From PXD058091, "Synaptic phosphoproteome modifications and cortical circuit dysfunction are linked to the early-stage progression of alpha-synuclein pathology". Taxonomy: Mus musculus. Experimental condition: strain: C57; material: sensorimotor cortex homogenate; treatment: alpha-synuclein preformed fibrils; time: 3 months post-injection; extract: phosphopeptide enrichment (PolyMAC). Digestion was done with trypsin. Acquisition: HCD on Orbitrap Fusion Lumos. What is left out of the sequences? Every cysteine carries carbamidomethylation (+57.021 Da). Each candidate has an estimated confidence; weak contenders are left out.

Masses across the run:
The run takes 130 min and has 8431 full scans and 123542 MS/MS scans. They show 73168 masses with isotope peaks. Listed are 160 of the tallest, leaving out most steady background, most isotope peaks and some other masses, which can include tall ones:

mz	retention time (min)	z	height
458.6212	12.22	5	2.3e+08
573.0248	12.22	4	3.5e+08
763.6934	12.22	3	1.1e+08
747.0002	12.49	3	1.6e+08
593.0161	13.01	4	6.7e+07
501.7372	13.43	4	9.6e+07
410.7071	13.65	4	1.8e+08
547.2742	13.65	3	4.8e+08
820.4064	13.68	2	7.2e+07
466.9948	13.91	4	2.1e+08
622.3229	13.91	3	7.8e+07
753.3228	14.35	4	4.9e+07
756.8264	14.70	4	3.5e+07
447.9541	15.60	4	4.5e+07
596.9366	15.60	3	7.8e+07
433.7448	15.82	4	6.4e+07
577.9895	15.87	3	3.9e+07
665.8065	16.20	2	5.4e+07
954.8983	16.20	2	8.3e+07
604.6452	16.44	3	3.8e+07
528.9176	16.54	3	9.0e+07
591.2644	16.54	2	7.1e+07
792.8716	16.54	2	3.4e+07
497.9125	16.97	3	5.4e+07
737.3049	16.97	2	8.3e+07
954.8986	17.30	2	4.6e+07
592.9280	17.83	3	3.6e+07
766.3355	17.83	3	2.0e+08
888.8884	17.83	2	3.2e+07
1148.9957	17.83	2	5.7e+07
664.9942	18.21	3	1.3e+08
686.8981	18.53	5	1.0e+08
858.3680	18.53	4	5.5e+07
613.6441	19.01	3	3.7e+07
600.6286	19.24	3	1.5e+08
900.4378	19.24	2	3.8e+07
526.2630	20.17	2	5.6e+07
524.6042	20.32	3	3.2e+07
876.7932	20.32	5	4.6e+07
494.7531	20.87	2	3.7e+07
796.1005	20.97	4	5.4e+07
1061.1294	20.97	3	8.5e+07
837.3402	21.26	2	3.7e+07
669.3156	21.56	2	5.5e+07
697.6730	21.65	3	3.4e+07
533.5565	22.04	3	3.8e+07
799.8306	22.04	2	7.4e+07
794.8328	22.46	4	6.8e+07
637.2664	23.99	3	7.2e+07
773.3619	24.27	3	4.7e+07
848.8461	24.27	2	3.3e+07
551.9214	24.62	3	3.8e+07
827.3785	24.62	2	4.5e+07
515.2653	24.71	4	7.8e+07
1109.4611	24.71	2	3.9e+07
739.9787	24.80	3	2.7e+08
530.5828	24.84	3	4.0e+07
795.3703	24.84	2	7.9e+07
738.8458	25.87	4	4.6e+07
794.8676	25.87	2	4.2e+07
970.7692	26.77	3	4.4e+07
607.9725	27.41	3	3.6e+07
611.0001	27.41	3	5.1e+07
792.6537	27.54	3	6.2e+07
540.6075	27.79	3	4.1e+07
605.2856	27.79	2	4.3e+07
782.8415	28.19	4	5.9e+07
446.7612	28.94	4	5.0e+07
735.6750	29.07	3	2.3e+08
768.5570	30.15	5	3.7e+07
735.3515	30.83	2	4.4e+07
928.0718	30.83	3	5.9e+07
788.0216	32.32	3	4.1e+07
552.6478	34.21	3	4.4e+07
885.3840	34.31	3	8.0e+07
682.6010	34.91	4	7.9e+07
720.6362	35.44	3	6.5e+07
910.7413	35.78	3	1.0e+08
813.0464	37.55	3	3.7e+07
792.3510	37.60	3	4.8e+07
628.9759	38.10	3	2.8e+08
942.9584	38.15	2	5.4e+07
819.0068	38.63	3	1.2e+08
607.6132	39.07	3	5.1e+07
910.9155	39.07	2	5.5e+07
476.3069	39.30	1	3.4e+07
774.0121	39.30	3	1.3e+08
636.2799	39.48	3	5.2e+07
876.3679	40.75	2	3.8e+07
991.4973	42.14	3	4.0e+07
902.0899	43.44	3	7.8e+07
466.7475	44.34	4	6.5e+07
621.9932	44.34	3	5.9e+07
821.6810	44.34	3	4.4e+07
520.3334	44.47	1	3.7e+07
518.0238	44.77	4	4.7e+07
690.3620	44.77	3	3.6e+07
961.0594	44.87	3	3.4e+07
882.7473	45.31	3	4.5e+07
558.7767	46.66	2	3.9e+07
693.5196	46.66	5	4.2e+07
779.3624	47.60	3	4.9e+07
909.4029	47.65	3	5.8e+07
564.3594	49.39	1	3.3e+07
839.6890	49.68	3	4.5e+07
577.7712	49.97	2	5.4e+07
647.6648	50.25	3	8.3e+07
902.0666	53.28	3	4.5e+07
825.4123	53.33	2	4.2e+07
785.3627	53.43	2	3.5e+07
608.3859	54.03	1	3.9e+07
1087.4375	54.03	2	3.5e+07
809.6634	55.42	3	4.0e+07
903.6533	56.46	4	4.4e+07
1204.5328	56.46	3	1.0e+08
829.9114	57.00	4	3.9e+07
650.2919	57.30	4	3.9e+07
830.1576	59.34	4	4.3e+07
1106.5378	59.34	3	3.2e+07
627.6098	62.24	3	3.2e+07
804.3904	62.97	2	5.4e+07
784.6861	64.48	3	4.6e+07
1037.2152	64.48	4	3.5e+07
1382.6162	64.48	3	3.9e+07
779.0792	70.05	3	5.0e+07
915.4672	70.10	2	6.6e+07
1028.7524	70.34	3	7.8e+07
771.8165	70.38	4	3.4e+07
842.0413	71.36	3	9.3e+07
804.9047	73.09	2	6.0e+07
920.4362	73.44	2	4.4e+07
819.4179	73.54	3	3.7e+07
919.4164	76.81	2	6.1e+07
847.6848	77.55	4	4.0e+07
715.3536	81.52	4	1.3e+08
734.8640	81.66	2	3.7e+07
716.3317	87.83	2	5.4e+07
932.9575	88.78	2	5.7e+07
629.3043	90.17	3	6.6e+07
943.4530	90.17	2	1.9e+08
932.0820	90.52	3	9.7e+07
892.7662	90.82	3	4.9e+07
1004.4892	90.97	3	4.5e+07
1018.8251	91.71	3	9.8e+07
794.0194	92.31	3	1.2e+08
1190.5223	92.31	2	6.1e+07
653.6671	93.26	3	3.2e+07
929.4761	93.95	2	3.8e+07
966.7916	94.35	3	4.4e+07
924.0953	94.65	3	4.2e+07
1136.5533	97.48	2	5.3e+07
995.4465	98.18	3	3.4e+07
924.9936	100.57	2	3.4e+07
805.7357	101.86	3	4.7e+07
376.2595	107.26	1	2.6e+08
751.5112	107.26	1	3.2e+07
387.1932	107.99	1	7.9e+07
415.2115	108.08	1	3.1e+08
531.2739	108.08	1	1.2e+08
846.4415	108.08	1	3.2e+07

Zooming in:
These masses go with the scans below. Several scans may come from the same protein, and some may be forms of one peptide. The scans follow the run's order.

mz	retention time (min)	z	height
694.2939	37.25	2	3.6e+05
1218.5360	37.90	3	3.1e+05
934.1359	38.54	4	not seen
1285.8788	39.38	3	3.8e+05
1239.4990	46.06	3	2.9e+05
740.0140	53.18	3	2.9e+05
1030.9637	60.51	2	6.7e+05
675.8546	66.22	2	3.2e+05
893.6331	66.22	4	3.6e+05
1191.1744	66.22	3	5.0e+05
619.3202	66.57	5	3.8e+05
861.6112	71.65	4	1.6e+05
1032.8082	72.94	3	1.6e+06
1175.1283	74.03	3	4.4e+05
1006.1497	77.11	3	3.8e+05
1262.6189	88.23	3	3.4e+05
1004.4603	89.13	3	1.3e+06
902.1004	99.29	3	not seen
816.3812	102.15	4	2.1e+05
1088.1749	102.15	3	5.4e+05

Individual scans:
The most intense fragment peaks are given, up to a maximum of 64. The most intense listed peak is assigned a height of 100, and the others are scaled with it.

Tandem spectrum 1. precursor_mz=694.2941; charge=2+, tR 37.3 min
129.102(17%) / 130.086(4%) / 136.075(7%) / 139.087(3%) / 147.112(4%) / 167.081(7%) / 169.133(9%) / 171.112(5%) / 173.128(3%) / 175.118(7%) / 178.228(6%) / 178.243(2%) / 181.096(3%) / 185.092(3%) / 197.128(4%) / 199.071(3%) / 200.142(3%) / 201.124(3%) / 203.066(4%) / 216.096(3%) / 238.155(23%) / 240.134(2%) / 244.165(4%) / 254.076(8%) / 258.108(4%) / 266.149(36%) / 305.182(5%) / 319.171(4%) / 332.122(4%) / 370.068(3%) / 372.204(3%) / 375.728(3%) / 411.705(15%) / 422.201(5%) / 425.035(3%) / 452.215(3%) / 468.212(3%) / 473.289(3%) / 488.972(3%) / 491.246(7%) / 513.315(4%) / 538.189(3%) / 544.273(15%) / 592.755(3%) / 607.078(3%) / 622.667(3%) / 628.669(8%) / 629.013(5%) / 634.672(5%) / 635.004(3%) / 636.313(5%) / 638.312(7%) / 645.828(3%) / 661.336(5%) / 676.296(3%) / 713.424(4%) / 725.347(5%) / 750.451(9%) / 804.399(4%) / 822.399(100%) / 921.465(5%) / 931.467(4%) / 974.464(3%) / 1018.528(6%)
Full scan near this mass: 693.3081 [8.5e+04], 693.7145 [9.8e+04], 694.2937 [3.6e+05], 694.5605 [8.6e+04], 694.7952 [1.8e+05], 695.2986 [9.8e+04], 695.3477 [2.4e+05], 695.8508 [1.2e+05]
Shortlist:
1. DSS(+79.97)PVPSFGEGTK	confident
Peak assignments:
- y1-H2O, 129.102
- y1-NH3, 130.086
- y1, 147.112
- internal-PS-H2O, 167.081
- internal-PV-CO, 169.133
- internal-PS, 185.092
- internal-PV, 197.128
- b2, 203.066
- y3, 305.182
- b3, 370.068
- y8++, 411.705
- b5-H3PO4, 468.212
- y5, 491.246
- y11-H3PO4++, 544.273
- y6, 638.312
- y7, 725.347
- y8-H2O, 804.399
- y8, 822.399
- y9, 921.465
- y10, 1018.528

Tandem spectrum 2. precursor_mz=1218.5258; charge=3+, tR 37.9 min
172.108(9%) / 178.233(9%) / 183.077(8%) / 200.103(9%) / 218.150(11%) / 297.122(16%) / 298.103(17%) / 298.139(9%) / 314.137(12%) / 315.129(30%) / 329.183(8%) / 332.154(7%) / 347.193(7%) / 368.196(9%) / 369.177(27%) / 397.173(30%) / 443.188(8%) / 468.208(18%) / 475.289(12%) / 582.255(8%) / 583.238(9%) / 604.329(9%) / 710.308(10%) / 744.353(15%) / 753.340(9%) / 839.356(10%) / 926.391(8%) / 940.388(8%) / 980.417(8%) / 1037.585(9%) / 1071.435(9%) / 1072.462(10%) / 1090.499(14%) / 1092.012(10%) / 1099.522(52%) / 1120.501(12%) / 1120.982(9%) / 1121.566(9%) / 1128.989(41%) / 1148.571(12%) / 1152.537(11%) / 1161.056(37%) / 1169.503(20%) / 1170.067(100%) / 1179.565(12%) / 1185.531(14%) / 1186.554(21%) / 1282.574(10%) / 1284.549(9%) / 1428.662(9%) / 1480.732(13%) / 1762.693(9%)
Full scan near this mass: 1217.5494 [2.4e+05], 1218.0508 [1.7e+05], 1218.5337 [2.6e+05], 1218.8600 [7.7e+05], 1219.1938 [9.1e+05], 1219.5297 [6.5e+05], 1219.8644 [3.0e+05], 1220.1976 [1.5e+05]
Shortlist:
1. QADVADQQTTELPAENGETENQSPAS(+79.97)EEEKEAK	probable
2. QADVADQQTTELPAENGETENQS(+79.97)PASEEEKEAK	unlikely
The fragments leave the site open.
Peak assignments (best match):
- a2, 172.108
- b2-NH3, 183.077
- b2, 200.103
- y2, 218.150
- b3-H2O, 297.122
- b3-NH3, 298.103
- internal-PAE, 298.139
- b3, 315.129
- y3-H2O, 329.183
- y3, 347.193
- b4-NH3, 397.173
- internal-ADQQ, 443.188
- b5-NH3, 468.208
- y4, 475.289
- b6-H2O, 582.255
- b6-NH3, 583.238
- y5, 604.329
- b7-H2O, 710.308
- b8-NH3, 839.356
- y10-H3PO4, 1099.522
- b11-H2O, 1169.503
- y11-H3PO4, 1186.554
- y11, 1284.549
- y13-H3PO4, 1428.662

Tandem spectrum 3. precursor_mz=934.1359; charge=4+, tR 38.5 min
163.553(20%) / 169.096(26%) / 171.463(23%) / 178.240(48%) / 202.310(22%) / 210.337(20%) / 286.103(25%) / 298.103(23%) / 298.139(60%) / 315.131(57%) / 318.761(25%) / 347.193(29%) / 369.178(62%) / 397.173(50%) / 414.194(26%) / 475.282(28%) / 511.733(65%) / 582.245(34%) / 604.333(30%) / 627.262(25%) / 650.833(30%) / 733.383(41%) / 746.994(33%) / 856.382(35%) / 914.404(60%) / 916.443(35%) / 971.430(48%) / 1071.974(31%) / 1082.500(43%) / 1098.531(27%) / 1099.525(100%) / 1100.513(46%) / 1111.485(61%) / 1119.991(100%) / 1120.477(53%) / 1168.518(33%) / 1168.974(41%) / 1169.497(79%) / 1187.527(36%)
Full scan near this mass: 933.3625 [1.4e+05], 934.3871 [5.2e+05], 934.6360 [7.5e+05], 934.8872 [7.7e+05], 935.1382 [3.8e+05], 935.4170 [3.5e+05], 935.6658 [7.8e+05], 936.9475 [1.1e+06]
Against scan 2, this peptide measures about 79.96 Da heavier. The peaks in common include scan 2's b3, y3, y4 and y5.
Shortlist:
1. QADVADQQTTELPAENGETENQS(+79.97)PAS(+79.97)EEEKEAK	likely
2. QADVADQQTTELPAENGET(+79.97)ENQSPAS(+79.97)EEEKEAK	unlikely
The fragments leave the site open.
Peak assignments (best match):
- b3-NH3, 298.103
- internal-PAE, 298.139
- b3, 315.131
- y3, 347.193
- b4-NH3, 397.173
- b4, 414.194
- y4, 475.282
- b6-H2O, 582.245
- y5, 604.333
- y6, 733.383
- b8, 856.382
- y10-H3PO4, 1099.525
- b11-H2O, 1169.497
- b11, 1187.527

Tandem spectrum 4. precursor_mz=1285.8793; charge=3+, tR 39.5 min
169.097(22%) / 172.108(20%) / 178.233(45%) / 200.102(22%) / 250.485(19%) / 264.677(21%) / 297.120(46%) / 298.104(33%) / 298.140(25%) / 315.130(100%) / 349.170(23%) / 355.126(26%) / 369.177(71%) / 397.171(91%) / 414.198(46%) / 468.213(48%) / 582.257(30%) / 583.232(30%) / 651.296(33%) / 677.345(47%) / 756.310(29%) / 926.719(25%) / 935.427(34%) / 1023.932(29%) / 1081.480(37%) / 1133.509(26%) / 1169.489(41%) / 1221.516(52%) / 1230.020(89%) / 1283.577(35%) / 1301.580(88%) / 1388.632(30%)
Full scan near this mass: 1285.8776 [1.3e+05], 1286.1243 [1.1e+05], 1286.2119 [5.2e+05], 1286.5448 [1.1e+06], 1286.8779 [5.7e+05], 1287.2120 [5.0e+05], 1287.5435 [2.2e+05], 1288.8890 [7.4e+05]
Against scan 2, the neutral mass is about 202.06 Da heavier. Shared peaks include scan 2's b2 and b3. Shifted by that mass: that scan's y4 to 677.345 (y6 here).
Shortlist:
1. QADVADQQTTELPAENGETENQSPAS(+79.97)EEEKEAKSD	probable
Peak assignments:
- internal-PA, 169.097
- a2, 172.108
- b2, 200.102
- b3-H2O, 297.120
- b3-NH3, 298.104
- internal-PAE, 298.140
- b3, 315.130
- y3, 349.170
- b4-NH3, 397.171
- b4, 414.198
- y8++, 468.213
- b6-H2O, 582.257
- b6-NH3, 583.232
- y12-H3PO4++, 651.296
- y6, 677.345
- y8, 935.427
- y19-H3PO4++, 1023.932
- b11-H2O, 1169.489
- b12-NH3, 1283.577
- y12-H3PO4, 1301.580
- y13-H3PO4, 1388.632

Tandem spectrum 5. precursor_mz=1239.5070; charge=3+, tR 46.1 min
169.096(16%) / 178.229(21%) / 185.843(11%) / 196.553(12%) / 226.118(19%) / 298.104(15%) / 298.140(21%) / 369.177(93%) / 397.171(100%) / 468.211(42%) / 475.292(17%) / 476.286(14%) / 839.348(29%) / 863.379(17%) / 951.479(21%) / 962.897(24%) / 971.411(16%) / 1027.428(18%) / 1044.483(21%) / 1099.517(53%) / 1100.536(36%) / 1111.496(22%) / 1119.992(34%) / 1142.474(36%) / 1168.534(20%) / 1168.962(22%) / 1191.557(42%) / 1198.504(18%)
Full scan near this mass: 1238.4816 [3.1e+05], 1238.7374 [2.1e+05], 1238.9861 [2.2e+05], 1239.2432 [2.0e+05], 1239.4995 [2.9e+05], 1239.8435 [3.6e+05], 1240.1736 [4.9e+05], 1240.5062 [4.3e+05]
Shortlist:
1. (-17.03)-QADVADQQTTELPAENGETENQS(+79.97)PAS(+79.97)EEEKEAK	likely
2. (-17.03)-QADVADQQTTELPAENGET(+79.97)ENQSPAS(+79.97)EEEKEAK	unlikely
The fragments leave the site open.
Peak assignments (best match):
- b3, 298.104
- internal-PAE, 298.140
- a4, 369.177
- b4, 397.171
- b5, 468.211
- y4, 475.292
- b8, 839.348
- y17-H3PO4++, 962.897
- y10-H3PO4, 1099.517
- y20++, 1168.962

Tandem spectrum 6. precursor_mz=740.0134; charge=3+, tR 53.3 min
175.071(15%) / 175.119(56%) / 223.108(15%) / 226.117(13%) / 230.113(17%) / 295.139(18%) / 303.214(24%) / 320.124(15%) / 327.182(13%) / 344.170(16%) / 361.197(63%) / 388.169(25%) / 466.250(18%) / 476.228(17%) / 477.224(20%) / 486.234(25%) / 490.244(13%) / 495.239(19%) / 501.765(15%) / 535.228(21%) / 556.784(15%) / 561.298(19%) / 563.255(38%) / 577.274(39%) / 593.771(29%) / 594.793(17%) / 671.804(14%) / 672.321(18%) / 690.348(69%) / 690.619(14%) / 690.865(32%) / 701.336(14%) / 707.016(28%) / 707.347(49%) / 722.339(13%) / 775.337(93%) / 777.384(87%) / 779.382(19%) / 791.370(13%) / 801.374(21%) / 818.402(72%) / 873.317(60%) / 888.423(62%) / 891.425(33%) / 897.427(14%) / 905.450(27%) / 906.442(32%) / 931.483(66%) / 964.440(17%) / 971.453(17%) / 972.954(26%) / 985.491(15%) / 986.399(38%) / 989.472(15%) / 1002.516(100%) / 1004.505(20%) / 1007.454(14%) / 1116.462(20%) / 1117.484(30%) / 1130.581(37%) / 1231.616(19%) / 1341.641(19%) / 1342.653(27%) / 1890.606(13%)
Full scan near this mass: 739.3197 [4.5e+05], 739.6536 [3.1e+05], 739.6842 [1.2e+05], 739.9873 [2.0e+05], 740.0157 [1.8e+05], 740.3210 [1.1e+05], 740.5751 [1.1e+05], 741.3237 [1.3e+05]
Shortlist:
1. RSYSS(+79.97)PDITQALQEEEKR picked at isotope +1	possible
2. RSYS(+79.97)SPDITQALQEEEKR picked at isotope +1	unlikely
3. RS(+79.97)YSSPDITQALQEEEKR picked at isotope +1	unlikely
The fragments leave the site open.
Peak assignments (best match):
- y1, 175.119
- internal-TQ, 230.113
- y2, 303.214
- b7-H3PO4++, 388.169
- y7++, 466.250
- b4-H2O, 476.228
- b9-H3PO4++, 495.239
- y8++, 501.765
- b9-H2O++, 535.228
- y9-H2O++, 556.784
- y4, 561.298
- b5-H3PO4, 563.255
- b11-H3PO4++, 594.793
- y5, 690.348
- parent-H3PO4+++, 707.016
- parent-H3PO4+++ 13C, 707.347
- b7-H3PO4, 775.337
- y6-NH3, 801.374
- y6, 818.402
- b7, 873.317
- b8-H3PO4, 888.423
- y7, 931.483
- y8-NH3, 985.491
- b8, 986.399
- b9-H3PO4, 989.472
- y8, 1002.516
- y9, 1130.581
- y10, 1231.616

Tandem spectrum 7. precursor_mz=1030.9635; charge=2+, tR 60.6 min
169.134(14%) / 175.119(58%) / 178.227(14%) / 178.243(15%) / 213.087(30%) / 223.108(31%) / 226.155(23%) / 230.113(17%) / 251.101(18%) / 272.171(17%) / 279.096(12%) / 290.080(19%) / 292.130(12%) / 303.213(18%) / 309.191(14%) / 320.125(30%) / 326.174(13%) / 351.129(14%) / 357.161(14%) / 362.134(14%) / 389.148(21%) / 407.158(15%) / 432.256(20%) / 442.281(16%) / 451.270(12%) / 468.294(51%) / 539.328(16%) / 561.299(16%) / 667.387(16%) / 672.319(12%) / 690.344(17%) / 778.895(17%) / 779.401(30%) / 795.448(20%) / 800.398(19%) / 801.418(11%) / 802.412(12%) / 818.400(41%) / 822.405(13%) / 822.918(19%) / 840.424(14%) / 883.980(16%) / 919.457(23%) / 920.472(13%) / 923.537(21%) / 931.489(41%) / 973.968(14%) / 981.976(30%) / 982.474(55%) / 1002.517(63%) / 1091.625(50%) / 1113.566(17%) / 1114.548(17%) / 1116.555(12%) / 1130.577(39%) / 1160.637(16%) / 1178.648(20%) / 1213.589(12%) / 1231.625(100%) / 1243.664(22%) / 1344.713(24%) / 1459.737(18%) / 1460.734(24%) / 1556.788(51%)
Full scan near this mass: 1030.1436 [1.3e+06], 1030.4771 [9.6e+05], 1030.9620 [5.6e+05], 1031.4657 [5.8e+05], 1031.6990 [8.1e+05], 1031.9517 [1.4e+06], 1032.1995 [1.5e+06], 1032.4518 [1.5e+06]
Shortlist:
1. SYS(+79.97)SPDITQALQEEEKR	likely
2. SYSS(+79.97)PDITQALQEEEKR	unlikely
The fragments leave the site open.
Peak assignments (best match):
- y1, 175.119
- internal-PD, 213.087
- a2, 223.108
- internal-TQ, 230.113
- b2, 251.101
- y2, 303.213
- b3-H3PO4, 320.125
- b4-H3PO4, 407.158
- y3, 432.256
- y4, 561.299
- y5, 690.344
- y13++, 778.895
- y13++ 13C, 779.401
- y6-H2O, 800.398
- y6, 818.400
- y14++, 822.405
- y7, 931.489
- parent-H3PO4++, 981.976
- parent-H3PO4++ 13C, 982.474
- y8, 1002.517
- y9-NH3, 1113.566
- y9, 1130.577
- y10, 1231.625
- y11, 1344.713
- y12, 1459.737
- y12 13C, 1460.734
- y13, 1556.788

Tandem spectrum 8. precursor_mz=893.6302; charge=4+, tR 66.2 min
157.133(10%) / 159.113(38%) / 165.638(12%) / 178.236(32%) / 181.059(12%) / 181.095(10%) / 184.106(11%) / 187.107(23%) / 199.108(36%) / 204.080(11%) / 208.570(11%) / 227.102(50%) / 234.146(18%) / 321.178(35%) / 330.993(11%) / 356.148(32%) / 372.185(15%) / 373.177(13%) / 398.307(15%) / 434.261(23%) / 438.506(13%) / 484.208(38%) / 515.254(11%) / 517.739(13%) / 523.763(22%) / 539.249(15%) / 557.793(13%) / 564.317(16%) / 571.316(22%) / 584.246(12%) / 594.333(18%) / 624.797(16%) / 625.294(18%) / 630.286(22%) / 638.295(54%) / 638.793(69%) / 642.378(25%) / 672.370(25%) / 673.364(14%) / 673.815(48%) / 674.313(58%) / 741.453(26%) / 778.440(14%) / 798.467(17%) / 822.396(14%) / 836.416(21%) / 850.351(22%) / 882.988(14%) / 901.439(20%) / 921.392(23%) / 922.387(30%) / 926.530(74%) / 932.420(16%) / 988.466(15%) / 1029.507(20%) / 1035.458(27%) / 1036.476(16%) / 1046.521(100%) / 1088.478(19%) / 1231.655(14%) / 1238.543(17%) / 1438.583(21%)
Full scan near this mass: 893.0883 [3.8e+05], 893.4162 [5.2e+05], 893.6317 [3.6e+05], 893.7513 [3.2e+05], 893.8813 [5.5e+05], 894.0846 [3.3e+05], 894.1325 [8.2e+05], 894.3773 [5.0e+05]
Shortlist:
1. KIALESVGQPEEQMESGNCS(+79.97)GGDDDWTHLSSK	possible
2. KIALESVGQPEEQMES(+79.97)GNCSGGDDDWTHLSSK	possible
The fragments leave the site open.
Peak assignments (best match):
- y2, 234.146
- y3, 321.178
- y4, 434.261
- y5, 571.316
- b6, 642.378
- y6, 672.370
- b7, 741.453
- b8, 798.467
- b9, 926.530
- b19-H2O++, 1035.458

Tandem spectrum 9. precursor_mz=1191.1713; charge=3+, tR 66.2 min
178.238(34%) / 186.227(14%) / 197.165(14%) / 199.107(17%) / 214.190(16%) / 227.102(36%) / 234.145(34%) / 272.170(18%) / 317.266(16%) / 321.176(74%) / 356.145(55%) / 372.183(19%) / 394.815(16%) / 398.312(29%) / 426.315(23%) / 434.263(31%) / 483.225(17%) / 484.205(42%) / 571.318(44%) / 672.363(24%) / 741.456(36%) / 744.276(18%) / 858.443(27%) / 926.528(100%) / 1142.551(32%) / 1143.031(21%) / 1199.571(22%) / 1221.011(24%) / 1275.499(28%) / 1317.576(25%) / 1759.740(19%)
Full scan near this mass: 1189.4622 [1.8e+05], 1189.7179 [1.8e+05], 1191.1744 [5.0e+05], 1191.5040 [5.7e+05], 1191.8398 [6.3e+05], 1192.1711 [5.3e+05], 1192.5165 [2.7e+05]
Shortlist:
1. KIALESVGQPEEQMESGNCS(+79.97)GGDDDWTHLSSK	possible
2. KIALESVGQPEEQMES(+79.97)GNCSGGDDDWTHLSSK	possible
The fragments leave the site open.
Peak assignments (best match):
- internal-PE-CO, 199.107
- a2, 214.190
- internal-PE, 227.102
- y2, 234.145
- y3, 321.176
- internal-PEE, 356.145
- a4, 398.312
- b4, 426.315
- y4, 434.263
- internal-QPEE, 484.205
- y5, 571.318
- y6, 672.363
- b7, 741.456
- y7, 858.443
- b9, 926.528
- y12, 1317.576

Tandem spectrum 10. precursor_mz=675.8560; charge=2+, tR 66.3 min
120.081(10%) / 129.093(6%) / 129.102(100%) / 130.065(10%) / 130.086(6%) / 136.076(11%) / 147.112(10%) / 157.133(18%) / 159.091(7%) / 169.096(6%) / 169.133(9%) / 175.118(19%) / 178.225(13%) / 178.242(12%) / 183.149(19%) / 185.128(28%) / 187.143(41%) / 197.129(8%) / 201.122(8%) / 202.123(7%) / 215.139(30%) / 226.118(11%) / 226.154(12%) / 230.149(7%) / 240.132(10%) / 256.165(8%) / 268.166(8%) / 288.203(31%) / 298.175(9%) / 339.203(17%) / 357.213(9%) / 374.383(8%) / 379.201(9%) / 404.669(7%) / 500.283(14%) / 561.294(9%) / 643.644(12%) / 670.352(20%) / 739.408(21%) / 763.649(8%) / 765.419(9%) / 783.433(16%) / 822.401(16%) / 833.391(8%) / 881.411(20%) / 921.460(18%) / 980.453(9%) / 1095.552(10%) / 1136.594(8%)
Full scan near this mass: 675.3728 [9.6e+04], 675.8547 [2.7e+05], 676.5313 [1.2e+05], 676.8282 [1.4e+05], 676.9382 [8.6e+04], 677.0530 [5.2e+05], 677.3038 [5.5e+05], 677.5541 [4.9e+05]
Shortlist:
1. IAATILTS(+79.97)PDLR	probable
2. IAATILT(+79.97)SPDLR	unlikely
The fragments leave the site open.
Peak assignments (best match):
- a2, 157.133
- y1, 175.118
- b2, 185.128
- b3, 256.165
- y2, 288.203
- b4-H2O, 339.203
- b4, 357.213
- y4, 500.283
- y6-H3PO4, 670.352
- y7-H3PO4, 783.433
- y7, 881.411
- y9, 1095.552

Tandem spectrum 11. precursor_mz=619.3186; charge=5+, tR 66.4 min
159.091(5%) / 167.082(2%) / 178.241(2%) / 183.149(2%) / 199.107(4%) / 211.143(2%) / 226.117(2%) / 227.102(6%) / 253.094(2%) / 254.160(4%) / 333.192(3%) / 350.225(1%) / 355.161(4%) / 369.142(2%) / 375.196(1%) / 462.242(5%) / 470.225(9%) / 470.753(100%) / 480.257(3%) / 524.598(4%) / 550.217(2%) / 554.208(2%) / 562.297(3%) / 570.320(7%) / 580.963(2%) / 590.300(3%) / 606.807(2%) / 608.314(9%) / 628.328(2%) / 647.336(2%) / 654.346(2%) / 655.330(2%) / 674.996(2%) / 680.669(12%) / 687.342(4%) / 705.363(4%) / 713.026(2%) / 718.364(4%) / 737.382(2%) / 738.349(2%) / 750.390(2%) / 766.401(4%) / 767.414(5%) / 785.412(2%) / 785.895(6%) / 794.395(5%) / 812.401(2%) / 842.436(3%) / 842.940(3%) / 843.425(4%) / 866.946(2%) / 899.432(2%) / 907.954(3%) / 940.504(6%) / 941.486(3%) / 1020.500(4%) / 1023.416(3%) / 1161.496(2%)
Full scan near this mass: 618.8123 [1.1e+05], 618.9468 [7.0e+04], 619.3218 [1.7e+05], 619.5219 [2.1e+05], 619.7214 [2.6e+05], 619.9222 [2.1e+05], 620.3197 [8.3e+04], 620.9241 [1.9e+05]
Shortlist:
1. IPEQSVLLLHACAHNPTGVDPRPEQWK	probable
Peak assignments:
- Imm-W, 159.091
- a2, 183.149
- internal-PT, 199.107
- b2, 211.143
- internal-PE, 227.102
- internal-PR, 254.160
- y2, 333.192
- internal-PEQ, 355.161
- y7-NH3++, 462.242
- internal-PTGVD, 470.225
- y7++, 470.753
- internal-PRPE, 480.257
- internal-PRPEQ, 608.314
- b6, 654.346
- y5, 687.342
- y12++, 705.363
- b20+++, 718.364
- b14++, 785.412
- internal-PRPEQW, 794.395
- b15++, 842.436
- b15++ 13C, 842.940
- y7, 940.504
- b17++, 941.486

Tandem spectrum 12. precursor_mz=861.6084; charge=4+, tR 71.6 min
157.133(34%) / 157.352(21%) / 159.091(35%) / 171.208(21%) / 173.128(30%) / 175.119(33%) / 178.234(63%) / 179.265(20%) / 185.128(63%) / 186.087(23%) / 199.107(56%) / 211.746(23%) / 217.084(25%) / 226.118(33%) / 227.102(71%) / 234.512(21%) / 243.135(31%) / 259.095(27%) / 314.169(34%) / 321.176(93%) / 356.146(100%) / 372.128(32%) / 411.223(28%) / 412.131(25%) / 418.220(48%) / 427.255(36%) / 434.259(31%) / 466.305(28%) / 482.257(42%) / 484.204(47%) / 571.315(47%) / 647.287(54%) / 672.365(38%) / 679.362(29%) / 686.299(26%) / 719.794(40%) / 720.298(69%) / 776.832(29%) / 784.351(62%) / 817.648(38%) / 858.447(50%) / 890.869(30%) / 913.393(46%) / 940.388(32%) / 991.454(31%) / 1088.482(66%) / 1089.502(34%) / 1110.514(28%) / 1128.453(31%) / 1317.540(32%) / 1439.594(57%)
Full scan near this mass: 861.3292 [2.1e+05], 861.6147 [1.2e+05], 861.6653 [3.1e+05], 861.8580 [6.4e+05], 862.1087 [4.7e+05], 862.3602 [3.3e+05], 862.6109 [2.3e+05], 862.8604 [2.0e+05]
Shortlist:
1. IALESVGQPEEQMES(+79.97)GNCSGGDDDWTHLSSK	possible
2. IALES(+79.97)VGQPEEQMESGNCSGGDDDWTHLSSK	unlikely
3. IALESVGQPEEQMESGNCS(+79.97)GGDDDWTHLSSK	unlikely
The fragments leave the site open.
Peak assignments (best match):
- a2, 157.133
- Imm-W, 159.091
- b2, 185.128
- internal-ALE, 314.169
- y3, 321.176
- internal-PEE, 356.146
- b4, 427.255
- y4, 434.259
- internal-QPEE, 484.204
- y5, 571.315
- y6, 672.365
- y7, 858.447
- y9, 1088.482

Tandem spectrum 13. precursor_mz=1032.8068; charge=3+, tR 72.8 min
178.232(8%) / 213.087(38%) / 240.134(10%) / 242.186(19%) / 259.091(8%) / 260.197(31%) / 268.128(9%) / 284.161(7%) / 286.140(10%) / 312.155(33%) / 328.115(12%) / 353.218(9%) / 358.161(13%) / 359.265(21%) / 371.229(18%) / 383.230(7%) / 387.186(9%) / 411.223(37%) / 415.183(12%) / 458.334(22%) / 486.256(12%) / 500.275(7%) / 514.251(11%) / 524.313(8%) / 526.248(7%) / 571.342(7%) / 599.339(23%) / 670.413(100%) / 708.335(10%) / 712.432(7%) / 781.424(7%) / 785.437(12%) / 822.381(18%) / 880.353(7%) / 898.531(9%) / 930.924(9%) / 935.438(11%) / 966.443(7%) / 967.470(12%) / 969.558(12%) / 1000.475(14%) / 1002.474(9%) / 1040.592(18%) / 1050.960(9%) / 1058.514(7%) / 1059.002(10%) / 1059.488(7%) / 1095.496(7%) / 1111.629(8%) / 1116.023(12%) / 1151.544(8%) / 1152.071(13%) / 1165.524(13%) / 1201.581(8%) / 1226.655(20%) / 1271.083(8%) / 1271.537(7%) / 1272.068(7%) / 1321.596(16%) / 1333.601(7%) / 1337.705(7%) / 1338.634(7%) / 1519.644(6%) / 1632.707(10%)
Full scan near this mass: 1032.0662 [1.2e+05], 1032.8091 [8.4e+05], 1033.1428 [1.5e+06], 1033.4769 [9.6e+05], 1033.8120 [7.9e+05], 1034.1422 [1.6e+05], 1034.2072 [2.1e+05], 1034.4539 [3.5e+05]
Shortlist:
1. IKEEVLS(+79.97)ESET(+79.97)EAHQDAAALDPDVVIK	possible
2. IKEEVLSES(+79.97)ET(+79.97)EAHQDAAALDPDVVIK	unlikely
3. IKEEVLS(+79.97)ES(+79.97)ETEAHQDAAALDPDVVIK	unlikely
The fragments leave the site open.
Peak assignments (best match):
- internal-DP, 213.087
- b2, 242.186
- internal-EE, 259.091
- y2, 260.197
- internal-PDV, 312.155
- internal-DPD, 328.115
- b3-H2O, 353.218
- internal-EEV, 358.161
- y3, 359.265
- b3, 371.229
- internal-KEE, 387.186
- internal-PDVV, 411.223
- y4, 458.334
- internal-KEEV, 486.256
- b4, 500.275
- a5, 571.342
- b5, 599.339
- y6, 670.413
- b6, 712.432
- y7, 785.437
- y8, 898.531
- y9, 969.558
- y10, 1040.592
- b19-H3PO4++, 1050.960
- b9, 1095.496
- y11, 1111.629
- y12, 1226.655
- y13-NH3, 1337.705

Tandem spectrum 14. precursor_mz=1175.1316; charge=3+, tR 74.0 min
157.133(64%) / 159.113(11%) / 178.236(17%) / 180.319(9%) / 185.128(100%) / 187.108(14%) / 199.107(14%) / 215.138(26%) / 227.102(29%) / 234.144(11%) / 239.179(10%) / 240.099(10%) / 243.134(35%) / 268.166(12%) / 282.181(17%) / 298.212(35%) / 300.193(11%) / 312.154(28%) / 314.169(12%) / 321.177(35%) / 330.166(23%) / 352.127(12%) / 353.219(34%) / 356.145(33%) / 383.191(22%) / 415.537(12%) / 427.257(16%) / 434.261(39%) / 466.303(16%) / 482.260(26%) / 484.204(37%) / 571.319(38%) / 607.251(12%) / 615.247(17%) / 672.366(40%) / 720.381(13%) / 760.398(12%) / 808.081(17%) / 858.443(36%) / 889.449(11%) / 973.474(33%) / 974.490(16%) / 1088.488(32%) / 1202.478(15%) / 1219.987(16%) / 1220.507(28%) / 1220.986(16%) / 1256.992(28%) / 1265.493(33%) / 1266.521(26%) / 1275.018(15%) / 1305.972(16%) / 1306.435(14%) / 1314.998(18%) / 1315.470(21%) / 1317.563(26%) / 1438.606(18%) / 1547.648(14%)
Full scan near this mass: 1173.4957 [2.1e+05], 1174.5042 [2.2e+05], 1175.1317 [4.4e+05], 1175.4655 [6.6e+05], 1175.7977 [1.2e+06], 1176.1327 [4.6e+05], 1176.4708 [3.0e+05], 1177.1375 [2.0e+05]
Shortlist:
1. IALESVGQPEEQMES(+79.97)GNCS(+79.97)GGDDDWTHLSSK	possible
2. IALES(+79.97)VGQPEEQMES(+79.97)GNCSGGDDDWTHLSSK	unlikely
3. IALES(+79.97)VGQPEEQMESGNCS(+79.97)GGDDDWTHLSSK	unlikely
The fragments leave the site open.
Peak assignments (best match):
- a2, 157.133
- b2, 185.128
- y2, 234.144
- b3, 298.212
- internal-LES-H2O, 312.154
- internal-ALE, 314.169
- y3, 321.177
- internal-LES, 330.166
- internal-PEE, 356.145
- b4, 427.257
- y4, 434.261
- internal-QPEE, 484.204
- y5, 571.319
- internal-PEEQM, 615.247
- y6, 672.366
- y7, 858.443
- y8, 973.474
- y9, 1088.488
- y22-NH3++, 1306.435
- y12, 1317.563

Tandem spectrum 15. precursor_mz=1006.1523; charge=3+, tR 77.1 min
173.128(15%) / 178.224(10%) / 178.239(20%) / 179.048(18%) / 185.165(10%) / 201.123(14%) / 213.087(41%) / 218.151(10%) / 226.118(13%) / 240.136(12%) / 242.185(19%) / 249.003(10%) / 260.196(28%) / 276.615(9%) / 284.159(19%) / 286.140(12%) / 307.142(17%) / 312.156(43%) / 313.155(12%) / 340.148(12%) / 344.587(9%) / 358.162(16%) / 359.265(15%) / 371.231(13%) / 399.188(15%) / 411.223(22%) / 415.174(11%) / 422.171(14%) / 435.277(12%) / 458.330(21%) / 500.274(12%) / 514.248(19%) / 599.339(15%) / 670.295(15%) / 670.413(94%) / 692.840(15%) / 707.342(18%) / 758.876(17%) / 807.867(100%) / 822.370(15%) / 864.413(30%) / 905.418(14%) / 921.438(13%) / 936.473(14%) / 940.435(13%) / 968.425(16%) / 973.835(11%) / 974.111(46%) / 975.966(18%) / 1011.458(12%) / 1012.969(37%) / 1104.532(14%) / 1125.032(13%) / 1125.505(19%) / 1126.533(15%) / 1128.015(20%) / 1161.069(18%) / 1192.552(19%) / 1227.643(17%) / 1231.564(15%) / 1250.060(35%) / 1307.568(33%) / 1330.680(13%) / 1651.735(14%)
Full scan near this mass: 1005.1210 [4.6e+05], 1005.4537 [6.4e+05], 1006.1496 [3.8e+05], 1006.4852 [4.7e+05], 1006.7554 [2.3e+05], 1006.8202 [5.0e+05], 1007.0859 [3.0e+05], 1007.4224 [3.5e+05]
Shortlist:
1. IKEEVLS(+79.97)ESETEAHQDAAALDPDVVIK	possible
2. IKEEVLSES(+79.97)ETEAHQDAAALDPDVVIK	unlikely
3. IKEEVLSESET(+79.97)EAHQDAAALDPDVVIK	unlikely
The fragments leave the site open.
Peak assignments (best match):
- b2, 242.185
- y2, 260.196
- internal-PDV, 312.156
- internal-EEV-H2O, 340.148
- internal-EEV, 358.162
- y3, 359.265
- b3, 371.231
- internal-PDVV, 411.223
- y4, 458.330
- b4, 500.274
- b5, 599.339
- y6, 670.413
- b21-H3PO4++, 1125.032
- b11-H2O, 1307.568

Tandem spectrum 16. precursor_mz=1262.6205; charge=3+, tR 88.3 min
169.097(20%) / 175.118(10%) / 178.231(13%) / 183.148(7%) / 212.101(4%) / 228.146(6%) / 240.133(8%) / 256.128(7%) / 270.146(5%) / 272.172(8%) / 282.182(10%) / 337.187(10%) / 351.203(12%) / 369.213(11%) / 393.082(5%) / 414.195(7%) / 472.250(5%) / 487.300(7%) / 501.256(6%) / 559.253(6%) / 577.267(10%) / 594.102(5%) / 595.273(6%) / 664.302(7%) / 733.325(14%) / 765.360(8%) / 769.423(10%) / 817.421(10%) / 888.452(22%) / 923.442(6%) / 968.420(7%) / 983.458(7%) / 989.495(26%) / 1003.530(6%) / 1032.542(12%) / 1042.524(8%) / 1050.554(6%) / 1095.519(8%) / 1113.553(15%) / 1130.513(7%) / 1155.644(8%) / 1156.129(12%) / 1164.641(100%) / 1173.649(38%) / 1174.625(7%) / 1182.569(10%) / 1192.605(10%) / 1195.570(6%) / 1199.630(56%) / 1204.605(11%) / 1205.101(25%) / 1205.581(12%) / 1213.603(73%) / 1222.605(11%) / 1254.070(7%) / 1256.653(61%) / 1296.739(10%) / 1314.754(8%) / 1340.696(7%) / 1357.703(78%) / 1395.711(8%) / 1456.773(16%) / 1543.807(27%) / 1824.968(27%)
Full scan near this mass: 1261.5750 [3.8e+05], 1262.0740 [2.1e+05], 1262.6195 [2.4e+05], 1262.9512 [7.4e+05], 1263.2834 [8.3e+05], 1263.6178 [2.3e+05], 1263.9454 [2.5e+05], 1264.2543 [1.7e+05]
Shortlist:
1. TTAGTYSS(+79.97)PPPASYSTLQAPALSVTGPITANSEQIAR	possible
2. TTAGTYSSPPPASY(+79.97)STLQAPALSVTGPITANSEQIAR	unlikely
3. TTAGTYSSPPPAS(+79.97)YSTLQAPALSVTGPITANSEQIAR	unlikely
4. TTAGTYS(+79.97)SPPPASYSTLQAPALSVTGPITANSEQIAR	unlikely
The fragments leave the site open.
Peak assignments (best match):
- y1, 175.118
- y2-H2O, 228.146
- internal-APA, 240.133
- b3-H2O, 256.128
- internal-PAL, 282.182
- internal-PALS, 369.213
- b5-H2O, 414.195
- y4, 487.300
- b6-H2O, 577.267
- b6, 595.273
- b7-H2O, 664.302
- y7, 817.421
- y8, 888.452
- y9, 989.495
- y20-H2O++, 1003.530
- y11, 1199.630
- y12, 1256.653
- y13-NH3, 1340.696
- y13, 1357.703
- y14, 1456.773
- y15, 1543.807
- y18, 1824.968

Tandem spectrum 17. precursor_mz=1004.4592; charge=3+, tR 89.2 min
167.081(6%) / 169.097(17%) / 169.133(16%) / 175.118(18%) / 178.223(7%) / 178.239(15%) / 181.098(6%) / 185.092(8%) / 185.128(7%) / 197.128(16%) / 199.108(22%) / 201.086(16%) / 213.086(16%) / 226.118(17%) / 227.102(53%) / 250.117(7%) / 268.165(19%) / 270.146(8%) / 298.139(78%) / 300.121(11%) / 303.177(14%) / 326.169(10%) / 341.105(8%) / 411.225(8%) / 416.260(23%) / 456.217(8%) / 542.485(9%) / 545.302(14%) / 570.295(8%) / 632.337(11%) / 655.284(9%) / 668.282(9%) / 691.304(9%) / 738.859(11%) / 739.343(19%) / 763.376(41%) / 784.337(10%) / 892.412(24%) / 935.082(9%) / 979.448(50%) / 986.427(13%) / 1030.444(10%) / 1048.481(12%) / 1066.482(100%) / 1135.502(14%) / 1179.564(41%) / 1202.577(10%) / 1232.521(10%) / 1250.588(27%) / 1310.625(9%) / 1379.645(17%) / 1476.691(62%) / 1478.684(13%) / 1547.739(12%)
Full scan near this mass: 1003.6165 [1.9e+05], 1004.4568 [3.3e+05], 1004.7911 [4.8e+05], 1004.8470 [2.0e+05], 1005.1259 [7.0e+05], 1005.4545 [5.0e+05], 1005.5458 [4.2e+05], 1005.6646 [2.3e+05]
Shortlist:
1. AEAESGLGS(+79.97)PTSTPVAPEALSSEMSELGAR	possible
2. AEAES(+79.97)GLGSPTSTPVAPEALSSEMSELGAR	unlikely
3. AEAESGLGSPTST(+79.97)PVAPEALSSEMSELGAR	unlikely
4. AEAESGLGSPTS(+79.97)TPVAPEALSSEMSELGAR	unlikely
The fragments leave the site open.
Peak assignments (best match):
- internal-AP, 169.097
- internal-PV-CO, 169.133
- y1, 175.118
- internal-PT-H2O, 181.098
- internal-AL, 185.128
- internal-PV, 197.128
- internal-PT, 199.108
- b2, 201.086
- internal-PE, 227.102
- internal-PVA, 268.165
- internal-APE, 298.139
- y3, 303.177
- internal-PEAL, 411.225
- y4, 416.260
- y5, 545.302
- y6, 632.337
- y14++, 738.859
- y7, 763.376
- b9-H3PO4, 784.337
- y8, 892.412
- y9, 979.448
- y10-H2O, 1048.481
- y10, 1066.482
- y11, 1179.564
- y13, 1379.645
- y14, 1476.691
- y15, 1547.739

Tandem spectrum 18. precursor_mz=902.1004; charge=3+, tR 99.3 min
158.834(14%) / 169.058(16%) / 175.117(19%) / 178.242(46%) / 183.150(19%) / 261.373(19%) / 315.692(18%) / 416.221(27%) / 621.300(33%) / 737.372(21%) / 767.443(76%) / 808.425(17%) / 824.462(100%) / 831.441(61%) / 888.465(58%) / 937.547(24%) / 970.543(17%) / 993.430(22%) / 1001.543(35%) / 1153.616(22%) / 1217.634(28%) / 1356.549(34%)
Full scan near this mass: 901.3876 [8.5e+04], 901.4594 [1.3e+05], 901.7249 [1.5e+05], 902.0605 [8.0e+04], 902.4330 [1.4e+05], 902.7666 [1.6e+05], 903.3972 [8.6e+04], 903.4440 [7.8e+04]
Shortlist:
1. KGSLS(+79.97)IEDTFESISELGPLELM(+15.99)GR	unlikely
2. KGS(+79.97)LSIEDTFESISELGPLELM(+15.99)GR	unlikely
3. KGSLSIEDTFES(+79.97)ISELGPLELM(+15.99)GR	unlikely
4. KGSLSIEDT(+79.97)FESISELGPLELM(+15.99)GR	unlikely
The fragments leave the site open.
Peak assignments (best match):
- y1, 175.117
- y7++, 416.221
- y5, 621.300
- y7-CH4SO, 767.443
- y8-CH4SO, 824.462
- y7, 831.441
- y8, 888.465
- y9-CH4SO, 937.547
- b9-H2O, 993.430
- y9, 1001.543
- y11-CH4SO, 1153.616
- y11, 1217.634
- b12-H2O, 1356.549

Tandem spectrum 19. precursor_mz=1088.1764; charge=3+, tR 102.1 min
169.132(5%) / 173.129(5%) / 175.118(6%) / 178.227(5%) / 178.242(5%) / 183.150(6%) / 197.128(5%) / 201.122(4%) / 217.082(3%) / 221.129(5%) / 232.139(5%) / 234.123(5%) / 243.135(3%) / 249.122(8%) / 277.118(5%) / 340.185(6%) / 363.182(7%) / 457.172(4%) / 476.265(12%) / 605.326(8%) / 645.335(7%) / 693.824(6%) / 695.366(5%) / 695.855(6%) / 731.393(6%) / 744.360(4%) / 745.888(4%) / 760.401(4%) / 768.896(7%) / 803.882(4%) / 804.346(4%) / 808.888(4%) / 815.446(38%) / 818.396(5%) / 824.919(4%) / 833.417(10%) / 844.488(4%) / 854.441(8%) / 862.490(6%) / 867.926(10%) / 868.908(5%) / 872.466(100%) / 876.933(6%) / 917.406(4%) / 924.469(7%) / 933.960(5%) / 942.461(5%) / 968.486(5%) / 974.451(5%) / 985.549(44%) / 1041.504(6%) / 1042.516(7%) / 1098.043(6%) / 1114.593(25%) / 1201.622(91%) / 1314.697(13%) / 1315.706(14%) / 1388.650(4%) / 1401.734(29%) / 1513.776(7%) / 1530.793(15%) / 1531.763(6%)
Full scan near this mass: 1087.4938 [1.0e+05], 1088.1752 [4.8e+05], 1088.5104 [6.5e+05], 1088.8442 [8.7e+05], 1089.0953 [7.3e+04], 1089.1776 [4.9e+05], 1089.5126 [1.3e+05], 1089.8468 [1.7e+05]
Shortlist:
1. GPPS(+79.97)RKGSLS(+79.97)IEDTFESISELGPLELMGR	possible
2. GPPSRKGS(+79.97)LS(+79.97)IEDTFESISELGPLELMGR	unlikely
3. GPPS(+79.97)RKGS(+79.97)LSIEDTFESISELGPLELMGR	unlikely
The fragments leave the site open.
Peak assignments (best match):
- internal-SL-CO, 173.129
- y1, 175.118
- internal-SL, 201.122
- internal-DT, 217.082
- internal-TF-CO, 221.129
- y2, 232.139
- b3-H2O, 234.123
- internal-IE, 243.135
- internal-TF, 249.122
- internal-FE, 277.118
- internal-PLE, 340.185
- y3, 363.182
- y4, 476.265
- b13-H3PO4++, 693.824
- b14-H3PO4++, 744.360
- y7, 815.446
- y8-H2O, 854.441
- b9-H3PO4, 862.490
- y8, 872.466
- b9-H2O, 942.461
- y9, 985.549
- y10, 1114.593
- y11, 1201.622
- y12, 1314.697
- y12 13C, 1315.706
- y13, 1401.734
- y14-NH3, 1513.776
- y14, 1530.793

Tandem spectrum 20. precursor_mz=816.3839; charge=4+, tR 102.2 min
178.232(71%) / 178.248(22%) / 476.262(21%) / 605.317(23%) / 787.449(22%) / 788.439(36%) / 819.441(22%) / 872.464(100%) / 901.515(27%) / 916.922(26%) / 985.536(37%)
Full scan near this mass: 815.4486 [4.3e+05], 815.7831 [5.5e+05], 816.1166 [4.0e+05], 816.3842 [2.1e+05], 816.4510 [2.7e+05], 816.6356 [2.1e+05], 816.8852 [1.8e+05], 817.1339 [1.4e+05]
Shortlist: no peptide assigned

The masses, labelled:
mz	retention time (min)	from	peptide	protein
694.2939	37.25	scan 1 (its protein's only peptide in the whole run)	DSS(+79.97)PVPSFGEGTK	Fam98c (rests on one peptide)
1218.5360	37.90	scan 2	QADVADQQTTELPAENGETENQSPAS(+79.97)EEEKEAK (site uncertain)	Hmgn1
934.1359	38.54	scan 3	QADVADQQTTELPAENGETENQS(+79.97)PAS(+79.97)EEEKEAK (site uncertain)	Hmgn1
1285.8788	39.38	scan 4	QADVADQQTTELPAENGETENQSPAS(+79.97)EEEKEAKSD	Hmgn1
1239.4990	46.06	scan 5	(-17.03)-QADVADQQTTELPAENGETENQS(+79.97)PAS(+79.97)EEEKEAK (uncertain)	Hmgn1, if the peptide is right
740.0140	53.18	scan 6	RSYSS(+79.97)PDITQALQEEEKR picked at isotope +1 (site uncertain)	Usp8
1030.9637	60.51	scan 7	SYS(+79.97)SPDITQALQEEEKR (site uncertain)	Usp8
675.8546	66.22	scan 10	IAATILTS(+79.97)PDLR (site uncertain)	Got2
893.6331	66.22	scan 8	KIALESVGQPEEQMESGNCS(+79.97)GGDDDWTHLSSK (site uncertain)	Sqstm1
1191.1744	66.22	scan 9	KIALESVGQPEEQMESGNCS(+79.97)GGDDDWTHLSSK (site uncertain)	Sqstm1
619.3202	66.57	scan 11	IPEQSVLLLHACAHNPTGVDPRPEQWK	Got2
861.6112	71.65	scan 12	IALESVGQPEEQMES(+79.97)GNCSGGDDDWTHLSSK (site uncertain)	Sqstm1
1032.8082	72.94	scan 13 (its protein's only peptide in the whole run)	IKEEVLS(+79.97)ESET(+79.97)EAHQDAAALDPDVVIK (site uncertain)	Anapc4 (rests on one peptide)
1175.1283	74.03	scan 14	IALESVGQPEEQMES(+79.97)GNCS(+79.97)GGDDDWTHLSSK (site uncertain)	Sqstm1
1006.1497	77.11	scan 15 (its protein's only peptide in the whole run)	IKEEVLS(+79.97)ESETEAHQDAAALDPDVVIK (site uncertain)	Anapc4 (rests on one peptide)
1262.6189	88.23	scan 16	TTAGTYSS(+79.97)PPPASYSTLQAPALSVTGPITANSEQIAR (only a guess)	Tom1l2, if the peptide is right
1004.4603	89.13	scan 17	AEAESGLGS(+79.97)PTSTPVAPEALSSEMSELGAR (site uncertain)	Camsap3
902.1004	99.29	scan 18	KGSLS(+79.97)IEDTFESISELGPLELM(+15.99)GR (site uncertain)	Syt12
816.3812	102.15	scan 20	no label	-
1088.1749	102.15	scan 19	GPPS(+79.97)RKGSLS(+79.97)IEDTFESISELGPLELMGR (site uncertain)	Syt12

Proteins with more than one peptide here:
- Scans 2, 3 and 4: 2 peptides of Non-histone chromosomal protein HMG-14 (Hmgn1, P18608). These scans cover residues 62-96 of its 96 residues. Scan 5 may belong here too.
- Scans 6 and 7: 2 peptides of Ubiquitin carboxyl-terminal hydrolase 8 (Usp8, Q80U87). These scans cover residues 677-694 of its 1080 residues.
- Scans 8, 9, 12 and 14: 2 peptides of Sequestosome-1 (Sqstm1, Q64337). These scans cover residues 315-346 of its 442 residues.
- Scans 10 and 11: 2 peptides of Aspartate aminotransferase, mitochondrial (Got2, P05202). These scans cover residues 201-227 and 326-337 of its 430 residues.
- Scans 18 and 19: 2 peptides of Synaptotagmin-12 (Syt12, Q920N7). These scans cover residues 90-118 of its 421 residues.